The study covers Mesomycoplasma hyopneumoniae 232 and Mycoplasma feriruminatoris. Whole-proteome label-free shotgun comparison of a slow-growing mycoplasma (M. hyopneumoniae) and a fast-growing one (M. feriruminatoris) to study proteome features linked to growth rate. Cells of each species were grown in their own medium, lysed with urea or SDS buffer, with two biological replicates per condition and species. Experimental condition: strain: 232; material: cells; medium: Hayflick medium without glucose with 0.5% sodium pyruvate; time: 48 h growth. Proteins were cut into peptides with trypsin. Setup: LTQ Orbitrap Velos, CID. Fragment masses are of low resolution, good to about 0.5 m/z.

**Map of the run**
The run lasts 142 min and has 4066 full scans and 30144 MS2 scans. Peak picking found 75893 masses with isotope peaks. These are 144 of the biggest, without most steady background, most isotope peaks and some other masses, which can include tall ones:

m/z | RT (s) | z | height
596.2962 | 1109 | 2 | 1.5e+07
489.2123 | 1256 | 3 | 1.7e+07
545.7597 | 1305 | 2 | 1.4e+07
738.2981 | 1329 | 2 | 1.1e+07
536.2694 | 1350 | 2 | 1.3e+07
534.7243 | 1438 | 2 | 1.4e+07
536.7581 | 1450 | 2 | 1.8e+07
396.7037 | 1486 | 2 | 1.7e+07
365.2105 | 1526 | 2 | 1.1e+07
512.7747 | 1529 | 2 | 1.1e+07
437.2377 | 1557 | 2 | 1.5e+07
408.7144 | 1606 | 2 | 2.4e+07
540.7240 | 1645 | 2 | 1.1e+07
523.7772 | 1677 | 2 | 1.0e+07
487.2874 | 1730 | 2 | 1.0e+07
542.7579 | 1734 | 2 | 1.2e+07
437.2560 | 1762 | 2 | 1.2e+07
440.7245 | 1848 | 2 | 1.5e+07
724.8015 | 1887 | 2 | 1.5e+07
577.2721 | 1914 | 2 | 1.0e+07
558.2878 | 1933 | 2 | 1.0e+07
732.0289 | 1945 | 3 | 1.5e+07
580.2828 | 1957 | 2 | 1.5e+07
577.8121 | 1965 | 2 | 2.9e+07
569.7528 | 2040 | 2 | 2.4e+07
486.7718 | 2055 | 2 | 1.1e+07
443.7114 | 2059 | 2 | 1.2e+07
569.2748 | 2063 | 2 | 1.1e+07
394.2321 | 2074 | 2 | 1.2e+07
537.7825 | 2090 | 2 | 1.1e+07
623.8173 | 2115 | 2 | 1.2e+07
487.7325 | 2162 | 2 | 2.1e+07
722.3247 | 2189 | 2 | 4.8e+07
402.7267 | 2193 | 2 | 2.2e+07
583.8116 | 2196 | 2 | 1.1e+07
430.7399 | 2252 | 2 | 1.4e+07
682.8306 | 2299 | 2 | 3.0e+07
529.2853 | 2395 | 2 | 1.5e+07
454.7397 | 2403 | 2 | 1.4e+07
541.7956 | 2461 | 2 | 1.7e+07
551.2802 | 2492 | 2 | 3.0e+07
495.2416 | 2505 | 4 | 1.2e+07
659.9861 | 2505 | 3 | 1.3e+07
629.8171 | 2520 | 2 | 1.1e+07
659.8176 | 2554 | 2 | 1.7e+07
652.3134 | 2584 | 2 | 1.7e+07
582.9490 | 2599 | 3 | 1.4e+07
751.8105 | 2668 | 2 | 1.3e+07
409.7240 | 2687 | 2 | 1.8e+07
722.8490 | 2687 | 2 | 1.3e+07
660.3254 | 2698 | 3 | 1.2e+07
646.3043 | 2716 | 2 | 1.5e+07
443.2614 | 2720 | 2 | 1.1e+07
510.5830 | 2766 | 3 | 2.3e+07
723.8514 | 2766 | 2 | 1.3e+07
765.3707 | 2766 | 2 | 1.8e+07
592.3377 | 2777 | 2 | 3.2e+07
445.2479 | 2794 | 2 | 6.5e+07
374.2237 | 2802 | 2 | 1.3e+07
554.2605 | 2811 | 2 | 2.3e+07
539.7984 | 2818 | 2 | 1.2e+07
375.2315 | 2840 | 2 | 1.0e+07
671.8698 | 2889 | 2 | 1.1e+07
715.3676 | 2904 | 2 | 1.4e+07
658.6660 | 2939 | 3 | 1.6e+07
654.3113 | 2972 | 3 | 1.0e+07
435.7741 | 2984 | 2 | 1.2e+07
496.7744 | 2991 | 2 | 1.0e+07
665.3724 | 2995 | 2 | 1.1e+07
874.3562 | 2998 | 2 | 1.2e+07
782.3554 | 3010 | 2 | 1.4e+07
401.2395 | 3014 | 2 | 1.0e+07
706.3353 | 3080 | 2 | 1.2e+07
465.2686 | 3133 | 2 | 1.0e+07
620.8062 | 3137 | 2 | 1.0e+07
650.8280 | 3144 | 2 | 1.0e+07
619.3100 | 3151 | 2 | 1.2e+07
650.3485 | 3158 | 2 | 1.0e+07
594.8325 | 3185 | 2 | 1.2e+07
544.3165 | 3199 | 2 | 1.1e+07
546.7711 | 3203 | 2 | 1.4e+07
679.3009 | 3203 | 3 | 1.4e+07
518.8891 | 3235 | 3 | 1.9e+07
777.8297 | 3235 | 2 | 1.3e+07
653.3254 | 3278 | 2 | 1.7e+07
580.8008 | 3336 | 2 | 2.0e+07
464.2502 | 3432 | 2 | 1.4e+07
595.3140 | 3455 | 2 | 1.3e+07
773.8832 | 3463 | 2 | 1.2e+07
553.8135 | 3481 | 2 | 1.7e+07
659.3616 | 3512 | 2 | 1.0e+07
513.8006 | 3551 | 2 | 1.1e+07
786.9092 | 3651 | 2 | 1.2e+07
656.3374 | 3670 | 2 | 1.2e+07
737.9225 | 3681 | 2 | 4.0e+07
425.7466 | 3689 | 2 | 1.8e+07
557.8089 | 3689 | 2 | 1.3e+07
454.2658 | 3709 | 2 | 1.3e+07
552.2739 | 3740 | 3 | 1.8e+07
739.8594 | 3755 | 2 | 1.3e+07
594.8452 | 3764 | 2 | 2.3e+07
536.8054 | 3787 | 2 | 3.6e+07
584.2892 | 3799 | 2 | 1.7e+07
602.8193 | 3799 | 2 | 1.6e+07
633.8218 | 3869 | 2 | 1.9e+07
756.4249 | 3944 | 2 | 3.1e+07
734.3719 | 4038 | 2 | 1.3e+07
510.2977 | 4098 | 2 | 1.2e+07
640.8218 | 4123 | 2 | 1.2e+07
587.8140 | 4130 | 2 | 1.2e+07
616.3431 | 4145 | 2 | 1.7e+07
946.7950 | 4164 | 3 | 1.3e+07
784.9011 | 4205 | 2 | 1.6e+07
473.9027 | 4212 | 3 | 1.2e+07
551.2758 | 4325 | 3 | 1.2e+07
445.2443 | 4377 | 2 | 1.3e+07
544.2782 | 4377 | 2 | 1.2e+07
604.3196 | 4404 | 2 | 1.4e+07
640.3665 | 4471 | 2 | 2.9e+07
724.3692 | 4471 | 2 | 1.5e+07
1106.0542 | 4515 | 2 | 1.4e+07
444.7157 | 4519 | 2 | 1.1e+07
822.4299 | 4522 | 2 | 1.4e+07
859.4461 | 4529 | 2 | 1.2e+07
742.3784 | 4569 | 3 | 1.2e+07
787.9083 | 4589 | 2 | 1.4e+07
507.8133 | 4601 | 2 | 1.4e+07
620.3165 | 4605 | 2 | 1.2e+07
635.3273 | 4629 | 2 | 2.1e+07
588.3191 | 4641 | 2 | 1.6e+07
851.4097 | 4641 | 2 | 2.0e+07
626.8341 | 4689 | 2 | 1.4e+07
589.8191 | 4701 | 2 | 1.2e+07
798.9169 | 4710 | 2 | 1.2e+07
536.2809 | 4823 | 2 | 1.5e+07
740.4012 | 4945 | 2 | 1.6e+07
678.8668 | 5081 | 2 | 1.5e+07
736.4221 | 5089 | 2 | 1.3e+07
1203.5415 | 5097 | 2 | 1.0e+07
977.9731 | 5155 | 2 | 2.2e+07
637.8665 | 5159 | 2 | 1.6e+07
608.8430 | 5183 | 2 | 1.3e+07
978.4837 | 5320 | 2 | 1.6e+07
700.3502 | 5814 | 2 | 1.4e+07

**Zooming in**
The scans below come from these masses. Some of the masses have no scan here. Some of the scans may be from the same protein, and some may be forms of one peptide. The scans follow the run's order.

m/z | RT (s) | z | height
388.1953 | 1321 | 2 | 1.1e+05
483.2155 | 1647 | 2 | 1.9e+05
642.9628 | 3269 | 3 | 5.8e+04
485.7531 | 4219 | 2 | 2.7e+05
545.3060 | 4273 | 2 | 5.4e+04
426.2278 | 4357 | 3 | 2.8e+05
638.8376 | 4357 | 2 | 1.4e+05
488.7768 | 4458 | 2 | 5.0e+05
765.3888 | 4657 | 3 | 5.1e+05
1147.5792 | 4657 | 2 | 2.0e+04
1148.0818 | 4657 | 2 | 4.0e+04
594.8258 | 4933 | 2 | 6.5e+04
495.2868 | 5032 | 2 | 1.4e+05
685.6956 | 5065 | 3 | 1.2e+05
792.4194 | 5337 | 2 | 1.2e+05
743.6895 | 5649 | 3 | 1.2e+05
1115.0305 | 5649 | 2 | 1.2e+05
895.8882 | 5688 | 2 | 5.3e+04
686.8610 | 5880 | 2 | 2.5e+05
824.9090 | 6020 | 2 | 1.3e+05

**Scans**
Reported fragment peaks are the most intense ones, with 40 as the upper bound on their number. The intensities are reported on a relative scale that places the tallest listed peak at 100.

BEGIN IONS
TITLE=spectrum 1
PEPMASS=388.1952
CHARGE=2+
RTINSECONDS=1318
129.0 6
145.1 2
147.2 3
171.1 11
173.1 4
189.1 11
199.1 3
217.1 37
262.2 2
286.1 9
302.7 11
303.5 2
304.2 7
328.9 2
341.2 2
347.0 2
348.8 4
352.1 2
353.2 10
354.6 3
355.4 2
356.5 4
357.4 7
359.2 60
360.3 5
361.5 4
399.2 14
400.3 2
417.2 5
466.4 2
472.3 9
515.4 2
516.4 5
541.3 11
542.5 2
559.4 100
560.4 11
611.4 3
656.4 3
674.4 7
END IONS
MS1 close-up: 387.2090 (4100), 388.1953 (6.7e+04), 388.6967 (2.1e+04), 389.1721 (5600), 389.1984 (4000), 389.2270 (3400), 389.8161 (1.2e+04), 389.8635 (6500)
What each peak is: 147.2 y(1); 189.1 a(2); 199.1 b(2)-H2O; 217.1 b(2); 262.2 y(2); 286.1 b(3)-H2O; 304.2 b(3); 341.2 y(3)-H2O; 359.2 y(3); 360.3 y(3) iso1; 399.2 b(4)-H2O; 400.3 b(4)-H2O iso1; 417.2 b(4); 472.3 y(4); 541.3 y(5)-H2O; 542.5 y(5)-H2O iso1; 559.4 y(5); 560.4 y(5) iso1; 611.4 b(6)-H2O; 656.4 y(6)-H2O; 674.4 y(6)
Potential peptides:
1. TDSIPDK: 99%

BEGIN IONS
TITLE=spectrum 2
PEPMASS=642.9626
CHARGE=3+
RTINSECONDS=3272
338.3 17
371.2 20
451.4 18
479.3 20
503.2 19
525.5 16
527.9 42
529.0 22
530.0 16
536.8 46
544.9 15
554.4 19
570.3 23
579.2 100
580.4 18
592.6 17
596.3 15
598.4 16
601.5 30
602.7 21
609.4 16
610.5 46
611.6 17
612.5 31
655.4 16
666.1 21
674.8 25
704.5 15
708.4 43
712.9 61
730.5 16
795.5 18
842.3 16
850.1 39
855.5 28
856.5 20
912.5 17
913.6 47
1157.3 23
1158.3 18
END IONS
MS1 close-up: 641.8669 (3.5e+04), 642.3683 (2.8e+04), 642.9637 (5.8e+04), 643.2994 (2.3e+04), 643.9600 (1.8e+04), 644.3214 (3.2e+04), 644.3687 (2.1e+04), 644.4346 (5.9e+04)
What each peak is: 338.3 y(2); 451.4 y(3); 479.3 b(8)^2; 503.2 b(4); 527.9 b(9)-H2O^2; 536.8 b(9)^2; 579.2 y(4); 580.4 y(4) iso1; 598.4 y(9)-H2O^2; 610.5 b(10)^2; 655.4 y(10)-H2O^2; 674.8 b(11)^2; 708.4 y(5); 712.9 y(11)^2; 795.5 b(13)^2; 842.3 b(7); 850.1 y(13)^2; 855.5 y(6); 856.5 y(6) iso1
Potential peptides:
1. IDHHPNQDDFEQIYR: 99%

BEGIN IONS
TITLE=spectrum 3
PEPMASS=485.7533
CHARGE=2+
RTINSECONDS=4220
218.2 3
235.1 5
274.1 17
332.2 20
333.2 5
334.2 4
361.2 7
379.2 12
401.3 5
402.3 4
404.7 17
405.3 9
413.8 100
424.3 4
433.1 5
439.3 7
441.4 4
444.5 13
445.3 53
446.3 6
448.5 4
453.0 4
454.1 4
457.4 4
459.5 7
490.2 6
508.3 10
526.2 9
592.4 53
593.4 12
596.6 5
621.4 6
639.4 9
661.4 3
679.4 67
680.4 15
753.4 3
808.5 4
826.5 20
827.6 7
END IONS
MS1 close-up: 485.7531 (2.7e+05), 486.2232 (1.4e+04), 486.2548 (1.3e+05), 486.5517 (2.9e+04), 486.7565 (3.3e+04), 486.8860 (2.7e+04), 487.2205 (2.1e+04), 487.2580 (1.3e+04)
What each peak is: 218.2 y(2); 274.1 b(3)-H2O; 332.2 y(3); 361.2 b(4)-H2O; 379.2 b(4); 413.8 y(7)^2; 445.3 y(4); 446.3 y(4) iso1; 457.4 y(8)^2; 508.3 b(5)-H2O; 526.2 b(5); 592.4 y(5); 593.4 y(5) iso1; 621.4 b(6)-H2O; 639.4 b(6); 661.4 y(6)-H2O; 679.4 y(6); 680.4 y(6) iso1; 753.4 b(7); 808.5 y(7)-H2O; 826.5 y(7); 827.6 y(7) iso1
Potential peptides:
1. GSFSFLNAK: 99%

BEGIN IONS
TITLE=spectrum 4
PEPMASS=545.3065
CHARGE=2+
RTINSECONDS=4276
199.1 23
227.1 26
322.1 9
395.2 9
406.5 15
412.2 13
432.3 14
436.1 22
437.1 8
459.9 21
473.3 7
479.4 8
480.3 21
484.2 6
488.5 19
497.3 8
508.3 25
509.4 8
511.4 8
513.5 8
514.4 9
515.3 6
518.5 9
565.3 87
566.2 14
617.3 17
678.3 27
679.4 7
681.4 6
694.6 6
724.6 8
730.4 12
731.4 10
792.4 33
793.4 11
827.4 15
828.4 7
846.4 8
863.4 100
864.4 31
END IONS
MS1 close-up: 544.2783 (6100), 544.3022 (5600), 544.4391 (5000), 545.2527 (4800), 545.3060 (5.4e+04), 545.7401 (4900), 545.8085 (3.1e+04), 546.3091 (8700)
What each peak is: 199.1 a(2); 227.1 b(2); 322.1 y(2); 395.2 b(4)-NH3; 412.2 b(4); 432.3 y(7)^2; 436.1 y(3); 437.1 y(3) iso1; 497.3 a(5); 508.3 b(5)-NH3; 509.4 b(5)-NH3 iso1; 565.3 y(4); 566.2 y(4) iso1; 678.3 y(5); 679.4 y(5) iso1; 792.4 y(6); 793.4 y(6) iso1; 846.4 y(7)-NH3; 863.4 y(7); 864.4 y(7) iso1
Potential peptides:
1. LLANIENFR: 99%

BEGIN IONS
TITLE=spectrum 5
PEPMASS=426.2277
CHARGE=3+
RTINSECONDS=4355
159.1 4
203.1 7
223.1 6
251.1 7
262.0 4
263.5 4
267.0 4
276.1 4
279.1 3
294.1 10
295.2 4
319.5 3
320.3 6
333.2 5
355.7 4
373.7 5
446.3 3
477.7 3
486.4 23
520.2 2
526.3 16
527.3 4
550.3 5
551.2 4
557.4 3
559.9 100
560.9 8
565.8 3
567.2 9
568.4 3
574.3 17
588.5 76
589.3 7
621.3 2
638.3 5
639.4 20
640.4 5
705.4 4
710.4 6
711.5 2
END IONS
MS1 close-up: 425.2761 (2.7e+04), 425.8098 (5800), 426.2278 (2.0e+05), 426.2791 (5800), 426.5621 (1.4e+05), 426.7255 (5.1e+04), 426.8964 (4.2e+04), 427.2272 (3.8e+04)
What each peak is: 159.1 b(2); 276.1 y(2); 355.7 y(6)^2; 486.4 y(8)^2; 526.3 y(4); 527.3 y(4) iso1; 559.9 y(9)^2; 565.8 b(10)^2; 567.2 b(5); 568.4 b(5) iso1; 588.5 y(10)^2; 638.3 b(6); 639.4 y(5); 640.4 y(5) iso1; 710.4 y(6); 711.5 y(6) iso1
Potential peptides:
1. TGFNFALIHEK: 99%

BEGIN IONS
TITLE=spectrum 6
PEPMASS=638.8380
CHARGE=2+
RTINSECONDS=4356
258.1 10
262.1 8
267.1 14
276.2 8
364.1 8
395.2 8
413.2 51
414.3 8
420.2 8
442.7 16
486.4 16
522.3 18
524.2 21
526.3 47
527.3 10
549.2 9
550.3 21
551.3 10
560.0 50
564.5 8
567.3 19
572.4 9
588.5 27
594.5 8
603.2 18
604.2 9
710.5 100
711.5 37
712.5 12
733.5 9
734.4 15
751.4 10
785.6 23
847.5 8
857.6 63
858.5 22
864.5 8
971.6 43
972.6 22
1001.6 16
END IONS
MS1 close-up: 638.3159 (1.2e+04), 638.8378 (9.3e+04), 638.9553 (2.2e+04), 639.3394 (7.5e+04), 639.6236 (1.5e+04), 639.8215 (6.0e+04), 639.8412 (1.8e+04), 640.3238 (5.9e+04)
The same neutral mass as scan 5, at another charge and at about the same time. The peaks in common include scan 5's b(5), y(2), y(4), y(6), y(8)^2, y(9)^2 and y(10)^2.
What each peak is: 258.1 y(2)-H2O; 276.2 y(2); 395.2 y(3)-H2O; 413.2 y(3); 414.3 y(3) iso1; 420.2 b(4); 486.4 y(8)^2; 526.3 y(4); 527.3 y(4) iso1; 549.2 b(5)-H2O; 550.3 b(5)-NH3; 551.3 b(5)-NH3 iso1; 560.0 y(9)^2; 567.3 b(5); 588.5 y(10)^2; 710.5 y(6); 711.5 y(6) iso1; 733.5 b(7)-H2O; 734.4 b(7)-NH3; 751.4 b(7); 847.5 b(8)-NH3; 857.6 y(7); 858.5 y(7) iso1; 864.5 b(8); 971.6 y(8); 972.6 y(8) iso1; 1001.6 b(9)
Potential peptides:
1. TGFNFALIHEK: 99%

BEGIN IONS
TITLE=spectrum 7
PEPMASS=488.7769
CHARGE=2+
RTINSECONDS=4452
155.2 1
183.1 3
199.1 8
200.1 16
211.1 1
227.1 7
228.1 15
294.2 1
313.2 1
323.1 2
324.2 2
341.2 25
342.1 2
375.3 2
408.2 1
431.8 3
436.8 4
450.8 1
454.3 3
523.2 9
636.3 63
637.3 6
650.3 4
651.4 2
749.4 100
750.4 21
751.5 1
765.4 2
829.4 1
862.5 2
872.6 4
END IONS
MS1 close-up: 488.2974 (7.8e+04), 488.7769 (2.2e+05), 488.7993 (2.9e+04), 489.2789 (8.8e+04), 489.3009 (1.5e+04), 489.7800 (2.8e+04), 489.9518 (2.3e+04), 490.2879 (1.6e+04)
What each peak is: 200.1 a(2); 211.1 b(2)-NH3; 228.1 b(2); 294.2 y(2); 313.2 a(3); 323.1 b(3)-H2O; 324.2 b(3)-NH3; 341.2 b(3); 375.3 y(6)^2; 408.2 y(3); 431.8 y(7)^2; 454.3 b(4); 523.2 y(4); 636.3 y(5); 637.3 y(5) iso1; 749.4 y(6); 750.4 y(6) iso1; 862.5 y(7)
Potential peptides:
1. NLILDNFK: 99%

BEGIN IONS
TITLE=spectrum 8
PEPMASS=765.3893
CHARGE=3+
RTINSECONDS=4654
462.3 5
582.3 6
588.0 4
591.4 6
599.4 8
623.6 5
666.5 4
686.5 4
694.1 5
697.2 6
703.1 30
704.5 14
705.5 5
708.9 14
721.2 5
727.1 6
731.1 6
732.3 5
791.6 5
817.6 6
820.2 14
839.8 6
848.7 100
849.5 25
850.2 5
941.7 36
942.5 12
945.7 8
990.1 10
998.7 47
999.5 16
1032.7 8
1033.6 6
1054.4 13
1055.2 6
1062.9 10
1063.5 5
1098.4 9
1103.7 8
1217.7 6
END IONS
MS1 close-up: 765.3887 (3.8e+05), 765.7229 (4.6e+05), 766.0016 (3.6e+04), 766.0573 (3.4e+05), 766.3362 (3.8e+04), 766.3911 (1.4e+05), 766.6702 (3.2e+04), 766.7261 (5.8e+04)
What each peak is: 462.3 y(4); 582.3 b(5)-NH3; 591.4 y(5); 599.4 b(5); 686.5 y(6)-H2O; 704.5 y(6); 705.5 y(6) iso1; 708.9 y(21)^3; 791.6 y(16)^2; 817.6 y(7); 820.2 y(17)^2; 848.7 y(18)^2; 941.7 y(19)^2; 945.7 y(9); 998.7 y(20)^2; 1032.7 y(10); 1033.6 y(10) iso1; 1062.9 y(21)^2; 1098.4 y(22)^2; 1103.7 y(11); 1217.7 y(12)
Potential peptides:
1. VAQNWGGGGHLNASGAIIESLDK: 99%

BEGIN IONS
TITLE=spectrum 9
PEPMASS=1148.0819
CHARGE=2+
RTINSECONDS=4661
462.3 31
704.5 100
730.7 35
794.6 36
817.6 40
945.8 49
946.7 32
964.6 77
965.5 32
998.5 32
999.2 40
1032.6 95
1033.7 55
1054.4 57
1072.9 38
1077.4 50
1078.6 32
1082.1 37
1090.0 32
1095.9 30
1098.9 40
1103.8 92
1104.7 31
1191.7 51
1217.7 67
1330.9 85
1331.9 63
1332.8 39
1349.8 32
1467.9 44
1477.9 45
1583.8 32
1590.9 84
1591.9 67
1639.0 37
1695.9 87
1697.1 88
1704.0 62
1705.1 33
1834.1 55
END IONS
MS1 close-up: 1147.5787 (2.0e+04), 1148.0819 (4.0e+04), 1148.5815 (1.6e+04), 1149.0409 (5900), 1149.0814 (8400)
What each peak is: 462.3 y(4); 704.5 y(6); 817.6 y(7); 945.8 y(9); 946.7 y(9) iso1; 964.6 b(10); 965.5 b(10) iso1; 998.5 y(20)^2; 1032.6 y(10); 1033.7 y(10) iso1; 1103.8 y(11); 1104.7 y(11) iso1; 1191.7 b(12); 1217.7 y(12); 1330.9 y(13); 1331.9 y(13) iso1; 1349.8 b(14); 1467.9 y(14); 1477.9 b(16); 1590.9 b(17); 1591.9 b(17) iso1; 1639.0 y(17); 1695.9 y(18); 1697.1 y(18) iso1; 1704.0 b(18); 1705.1 b(18) iso1
Potential peptides:
1. VAQNWGGGGHLNASGAIIESLDK with an M+1 precursor: 99%

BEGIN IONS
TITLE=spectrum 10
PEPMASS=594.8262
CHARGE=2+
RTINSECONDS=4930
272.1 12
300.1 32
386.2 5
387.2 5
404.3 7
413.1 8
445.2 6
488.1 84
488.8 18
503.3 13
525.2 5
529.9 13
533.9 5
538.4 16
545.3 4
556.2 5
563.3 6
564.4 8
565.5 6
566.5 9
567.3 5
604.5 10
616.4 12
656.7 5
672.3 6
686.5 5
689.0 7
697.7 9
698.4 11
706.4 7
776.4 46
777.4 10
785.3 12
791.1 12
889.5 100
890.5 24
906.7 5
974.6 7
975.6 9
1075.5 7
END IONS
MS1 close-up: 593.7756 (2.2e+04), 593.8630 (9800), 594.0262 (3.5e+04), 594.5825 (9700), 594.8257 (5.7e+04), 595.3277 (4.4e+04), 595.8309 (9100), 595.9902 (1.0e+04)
What each peak is: 272.1 a(2); 300.1 b(2); 386.2 y(3)-H2O; 404.3 y(3); 413.1 b(3); 445.2 y(7)^2; 503.3 y(4); 538.4 y(8)^2; 545.3 a(4); 556.2 b(4)-NH3; 616.4 y(5); 686.5 b(5); 776.4 y(6); 777.4 y(6) iso1; 785.3 b(6); 889.5 y(7); 890.5 y(7) iso1; 1075.5 y(8)
Potential peptides:
1. IWLC[+57.0215]LVQEK: 99%

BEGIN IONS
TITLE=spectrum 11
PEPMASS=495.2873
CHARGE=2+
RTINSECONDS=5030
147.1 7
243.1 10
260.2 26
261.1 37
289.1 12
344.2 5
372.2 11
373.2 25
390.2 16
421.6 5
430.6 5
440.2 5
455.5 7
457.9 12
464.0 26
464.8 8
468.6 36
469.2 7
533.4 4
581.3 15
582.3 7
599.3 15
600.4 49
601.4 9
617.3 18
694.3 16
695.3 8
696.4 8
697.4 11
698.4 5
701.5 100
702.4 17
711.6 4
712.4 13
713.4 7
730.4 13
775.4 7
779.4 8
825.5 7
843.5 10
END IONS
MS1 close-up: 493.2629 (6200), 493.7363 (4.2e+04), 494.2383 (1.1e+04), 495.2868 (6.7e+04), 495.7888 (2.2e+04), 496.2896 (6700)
What each peak is: no assignments
Potential peptides: unknown

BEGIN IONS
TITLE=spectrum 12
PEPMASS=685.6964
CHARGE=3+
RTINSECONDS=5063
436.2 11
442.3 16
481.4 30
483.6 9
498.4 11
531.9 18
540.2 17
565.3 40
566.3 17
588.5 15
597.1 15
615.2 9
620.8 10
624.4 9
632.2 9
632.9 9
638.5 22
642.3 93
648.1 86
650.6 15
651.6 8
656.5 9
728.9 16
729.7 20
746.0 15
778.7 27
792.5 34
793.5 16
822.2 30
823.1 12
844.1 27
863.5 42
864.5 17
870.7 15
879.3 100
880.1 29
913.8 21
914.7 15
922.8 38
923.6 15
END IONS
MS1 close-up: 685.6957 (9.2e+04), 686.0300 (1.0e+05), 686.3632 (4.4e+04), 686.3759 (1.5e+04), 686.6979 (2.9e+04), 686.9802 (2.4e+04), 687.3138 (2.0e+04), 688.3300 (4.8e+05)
Relative to scan 4, the neutral mass is about 965.47 Da heavier. Shared peaks include that scan's y(3), y(4), y(6) and y(7).
What each peak is: 436.2 y(3); 540.2 b(10)^2; 565.3 y(4); 566.3 y(4) iso1; 597.1 b(11)^2; 648.1 y(17)^3; 728.9 y(12)^2; 746.0 b(14)^2; 778.7 y(13)^2; 792.5 y(6); 793.5 y(6) iso1; 822.2 y(14)^2; 863.5 y(7); 864.5 y(7) iso1; 879.3 y(15)^2; 922.8 y(16)^2
Potential peptides:
1. NPSNSVRPNLLANIENFR: 99%

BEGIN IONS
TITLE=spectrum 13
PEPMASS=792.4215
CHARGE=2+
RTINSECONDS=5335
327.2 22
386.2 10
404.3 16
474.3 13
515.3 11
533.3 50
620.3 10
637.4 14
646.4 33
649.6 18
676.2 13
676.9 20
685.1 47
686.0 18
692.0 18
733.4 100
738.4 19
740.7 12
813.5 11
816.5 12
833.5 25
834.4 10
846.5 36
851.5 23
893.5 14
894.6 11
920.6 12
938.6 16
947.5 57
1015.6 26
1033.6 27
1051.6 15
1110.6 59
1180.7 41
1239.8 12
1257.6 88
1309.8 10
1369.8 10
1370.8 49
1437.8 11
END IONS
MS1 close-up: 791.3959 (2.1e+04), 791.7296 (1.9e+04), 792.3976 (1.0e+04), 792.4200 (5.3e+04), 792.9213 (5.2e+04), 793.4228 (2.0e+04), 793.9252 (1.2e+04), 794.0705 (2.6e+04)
What each peak is: 327.2 b(3); 386.2 y(3)-H2O; 404.3 y(3); 474.3 b(4); 515.3 y(4)-H2O; 533.3 y(4); 620.3 b(5)-NH3; 637.4 b(5); 646.4 y(5); 676.9 y(11)-H2O^2; 733.4 y(6); 738.4 b(6); 833.5 b(7)-H2O; 834.4 b(7)-H2O iso1; 846.5 y(7); 851.5 b(7); 920.6 b(8)-H2O; 938.6 b(8); 947.5 y(8); 1033.6 b(9)-H2O; 1051.6 b(9); 1110.6 y(9); 1180.7 b(10); 1257.6 y(10); 1309.8 b(11); 1370.8 y(11); 1437.8 b(12)
Potential peptides:
1. NVIFYTLSIEEQK: 99%

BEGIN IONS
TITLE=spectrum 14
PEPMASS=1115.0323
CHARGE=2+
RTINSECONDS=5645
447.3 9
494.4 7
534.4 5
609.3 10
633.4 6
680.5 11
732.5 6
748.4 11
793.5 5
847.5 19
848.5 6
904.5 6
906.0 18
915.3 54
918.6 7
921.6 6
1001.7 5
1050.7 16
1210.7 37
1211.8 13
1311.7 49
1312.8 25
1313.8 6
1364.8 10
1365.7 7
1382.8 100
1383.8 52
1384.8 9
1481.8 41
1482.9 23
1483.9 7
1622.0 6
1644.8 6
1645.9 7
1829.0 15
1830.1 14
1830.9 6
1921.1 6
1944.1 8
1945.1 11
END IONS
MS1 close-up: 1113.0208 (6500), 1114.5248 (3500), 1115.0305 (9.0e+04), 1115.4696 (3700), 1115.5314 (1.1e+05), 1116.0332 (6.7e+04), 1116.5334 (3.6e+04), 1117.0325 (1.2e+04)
What each peak is: 494.4 y(4); 609.3 y(5); 680.5 y(6); 732.5 y(13)-H2O^2; 748.4 b(6); 793.5 y(7); 847.5 b(7); 848.5 b(7) iso1; 904.5 y(8)-NH3; 906.0 y(16)-H2O^2; 915.3 y(16)^2; 918.6 b(8); 921.6 y(8); 1001.7 b(9)-H2O; 1050.7 y(9); 1210.7 y(10); 1211.8 y(10) iso1; 1311.7 y(11); 1312.8 y(11) iso1; 1364.8 y(12)-H2O; 1382.8 y(12); 1383.8 y(12) iso1; 1481.8 y(13); 1482.9 y(13) iso1; 1644.8 y(14); 1645.9 y(14) iso1; 1829.0 y(16); 1830.1 y(16) iso1; 1944.1 y(17); 1945.1 y(17) iso1
Potential peptides:
1. WVDPSYVATC[+57.0215]EQIADLAYK: 99%

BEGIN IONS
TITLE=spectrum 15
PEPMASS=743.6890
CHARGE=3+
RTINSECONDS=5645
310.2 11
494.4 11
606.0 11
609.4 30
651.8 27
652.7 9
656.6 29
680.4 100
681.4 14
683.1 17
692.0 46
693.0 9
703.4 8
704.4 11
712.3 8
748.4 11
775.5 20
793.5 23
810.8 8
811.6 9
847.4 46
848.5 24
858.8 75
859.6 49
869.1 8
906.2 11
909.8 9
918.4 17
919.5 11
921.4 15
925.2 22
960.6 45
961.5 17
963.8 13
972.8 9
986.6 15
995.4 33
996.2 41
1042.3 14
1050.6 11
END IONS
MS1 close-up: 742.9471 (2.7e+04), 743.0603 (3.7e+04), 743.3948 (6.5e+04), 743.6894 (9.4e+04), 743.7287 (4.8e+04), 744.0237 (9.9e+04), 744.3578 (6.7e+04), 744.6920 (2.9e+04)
Same neutral mass as scan 14, at another charge and at about the same time. Recurring here: that scan's b(7), b(8), y(4), y(5), y(6), y(7), y(8) and y(9).
What each peak is: 310.2 y(2); 494.4 y(4); 606.0 y(10)^2; 609.4 y(5); 656.6 y(11)^2; 680.4 y(6); 681.4 y(6) iso1; 692.0 y(12)^2; 748.4 b(6); 775.5 b(13)^2 or y(7)-H2O; 793.5 y(7); 810.8 b(14)^2; 847.4 b(7); 848.5 b(7) iso1; 918.4 b(8); 919.5 b(8) iso1; 921.4 y(8); 925.2 b(16)^2; 960.6 b(17)^2; 972.8 y(17)^2; 1042.3 b(18)^2; 1050.6 y(9)
Potential peptides:
1. WVDPSYVATC[+57.0215]EQIADLAYK: 99%

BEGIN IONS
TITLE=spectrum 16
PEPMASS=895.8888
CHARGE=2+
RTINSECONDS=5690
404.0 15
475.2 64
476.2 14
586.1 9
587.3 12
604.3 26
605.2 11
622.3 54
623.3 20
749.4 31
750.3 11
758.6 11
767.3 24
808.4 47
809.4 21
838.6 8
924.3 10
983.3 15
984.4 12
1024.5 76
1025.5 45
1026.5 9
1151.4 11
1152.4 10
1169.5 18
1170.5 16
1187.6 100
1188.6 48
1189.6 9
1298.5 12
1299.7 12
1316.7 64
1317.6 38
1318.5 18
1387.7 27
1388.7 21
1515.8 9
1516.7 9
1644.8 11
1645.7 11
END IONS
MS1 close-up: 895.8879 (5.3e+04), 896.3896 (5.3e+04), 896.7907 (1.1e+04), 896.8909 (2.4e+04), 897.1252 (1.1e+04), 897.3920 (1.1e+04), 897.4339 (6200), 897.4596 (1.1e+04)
What each peak is: 404.0 b(3); 475.2 b(4) or y(4); 586.1 b(5)-H2O; 587.3 b(5)-NH3; 604.3 b(5); 605.2 b(5) iso1; 622.3 y(5); 623.3 y(5) iso1; 749.4 y(12)-H2O^2 or b(6)-H2O; 758.6 y(12)^2; 767.3 b(6); 808.4 y(6); 809.4 y(6) iso1; 838.6 y(13)^2; 983.3 b(8); 1024.5 y(8); 1025.5 y(8) iso1; 1151.4 b(9)-H2O; 1169.5 b(9); 1170.5 b(9) iso1; 1187.6 y(9); 1188.6 y(9) iso1; 1298.5 b(10)-H2O or y(10)-H2O; 1299.7 y(10)-NH3; 1316.7 y(10); 1317.6 y(10) iso1; 1387.7 y(11); 1388.7 y(11) iso1; 1515.8 y(12); 1516.7 y(12) iso1; 1644.8 b(13); 1645.7 b(13) iso1
Potential peptides:
1. DC[+57.0215]QAEYESWFSQLK: 99%

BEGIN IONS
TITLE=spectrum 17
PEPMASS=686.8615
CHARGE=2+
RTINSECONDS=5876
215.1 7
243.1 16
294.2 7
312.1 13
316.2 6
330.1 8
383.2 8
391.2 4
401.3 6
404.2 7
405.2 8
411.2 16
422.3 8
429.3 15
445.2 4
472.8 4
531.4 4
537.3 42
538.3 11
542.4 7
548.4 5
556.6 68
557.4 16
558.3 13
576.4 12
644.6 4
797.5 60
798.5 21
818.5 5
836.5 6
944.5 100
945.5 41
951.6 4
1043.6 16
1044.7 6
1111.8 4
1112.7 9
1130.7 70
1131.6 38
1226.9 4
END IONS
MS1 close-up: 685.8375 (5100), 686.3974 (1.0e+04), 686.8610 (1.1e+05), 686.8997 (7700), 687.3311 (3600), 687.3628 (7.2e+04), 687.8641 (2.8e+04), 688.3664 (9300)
What each peak is: 215.1 a(2); 243.1 b(2); 294.2 y(2); 312.1 b(3)-H2O; 330.1 b(3); 401.3 a(4); 404.2 y(3)-H2O; 405.2 y(3)-NH3; 411.2 b(4)-H2O; 422.3 y(3); 429.3 b(4); 472.8 y(7)^2; 537.3 y(4); 538.3 y(4) iso1; 548.4 a(5); 576.4 b(5); 797.5 y(6); 798.5 y(6) iso1; 818.5 b(7)-H2O; 836.5 b(7); 944.5 y(7); 945.5 y(7) iso1; 951.6 b(8); 1043.6 y(8); 1044.7 y(8) iso1; 1112.7 y(9)-H2O; 1130.7 y(9); 1131.6 y(9) iso1
Potential peptides:
1. IESVFLFDQFK: 99%

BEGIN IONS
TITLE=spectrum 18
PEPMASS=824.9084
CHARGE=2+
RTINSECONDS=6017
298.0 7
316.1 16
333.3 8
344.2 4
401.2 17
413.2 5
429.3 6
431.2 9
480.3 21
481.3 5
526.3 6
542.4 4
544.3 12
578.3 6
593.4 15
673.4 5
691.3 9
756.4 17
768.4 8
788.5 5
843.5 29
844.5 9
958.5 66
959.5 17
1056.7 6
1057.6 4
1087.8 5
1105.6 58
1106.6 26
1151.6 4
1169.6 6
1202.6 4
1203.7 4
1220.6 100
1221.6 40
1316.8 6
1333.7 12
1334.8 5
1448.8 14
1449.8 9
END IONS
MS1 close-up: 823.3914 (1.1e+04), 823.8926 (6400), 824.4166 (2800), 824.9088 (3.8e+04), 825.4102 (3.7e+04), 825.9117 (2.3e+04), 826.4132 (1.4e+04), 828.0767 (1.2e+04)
What each peak is: 298.0 b(3)-H2O; 316.1 b(3); 333.3 y(3); 401.2 a(4); 413.2 y(7)-H2O^2; 429.3 b(4); 480.3 y(4); 481.3 y(4) iso1; 526.3 b(5)-H2O; 544.3 b(5); 593.4 y(5); 673.4 b(6)-H2O; 691.3 b(6); 756.4 y(6); 768.4 y(13)^2; 788.5 b(7)-H2O; 843.5 y(7); 844.5 y(7) iso1; 958.5 y(8); 959.5 y(8) iso1; 1105.6 y(9); 1106.6 y(9) iso1; 1151.6 b(10)-H2O; 1169.6 b(10); 1202.6 y(10)-H2O; 1220.6 y(10); 1221.6 y(10) iso1; 1333.7 y(11); 1334.8 y(11) iso1; 1448.8 y(12); 1449.8 y(12) iso1
Potential peptides:
1. LSDIDFDSYIFSVK: 99%

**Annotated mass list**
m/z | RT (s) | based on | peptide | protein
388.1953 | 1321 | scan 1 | TDSIPDK | mhp006
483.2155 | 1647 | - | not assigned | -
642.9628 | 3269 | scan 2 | IDHHPNQDDFEQIYR | mhp006
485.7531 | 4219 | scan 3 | GSFSFLNAK | mhp006
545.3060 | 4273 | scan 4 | LLANIENFR | mhp006
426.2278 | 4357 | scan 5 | TGFNFALIHEK | mhp006
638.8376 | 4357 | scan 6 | TGFNFALIHEK | mhp006
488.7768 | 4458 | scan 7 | NLILDNFK | mhp006
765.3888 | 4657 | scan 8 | VAQNWGGGGHLNASGAIIESLDK | mhp006
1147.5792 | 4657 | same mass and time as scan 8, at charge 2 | VAQNWGGGGHLNASGAIIESLDK | mhp006
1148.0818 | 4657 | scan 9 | VAQNWGGGGHLNASGAIIESLDK with an M+1 precursor | mhp006
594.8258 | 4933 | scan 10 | IWLC[+57.0215]LVQEK | mhp006
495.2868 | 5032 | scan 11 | not assigned | -
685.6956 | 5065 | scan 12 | NPSNSVRPNLLANIENFR | mhp006
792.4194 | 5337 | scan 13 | NVIFYTLSIEEQK | mhp006
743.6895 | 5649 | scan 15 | WVDPSYVATC[+57.0215]EQIADLAYK | mhp006
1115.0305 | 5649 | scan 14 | WVDPSYVATC[+57.0215]EQIADLAYK | mhp006
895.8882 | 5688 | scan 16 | DC[+57.0215]QAEYESWFSQLK | mhp006
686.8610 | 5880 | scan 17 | IESVFLFDQFK | mhp006
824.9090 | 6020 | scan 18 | LSDIDFDSYIFSVK | mhp006

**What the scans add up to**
- Scans 1, 2, 3, 4, 5, 6, 7, 8, 9, 10, 12, 13, 14, 15, 16, 17 and 18: 14 peptides of DHH family phosphoesterase (mhp006, Q602E4, Mesomycoplasma hyopneumoniae). These scans cover residues 43-50, 62-77, 96-106, 113-146, 189-199, 205-218, 223-235, 240-266, 284-306 and 313-326 of its 326 residues.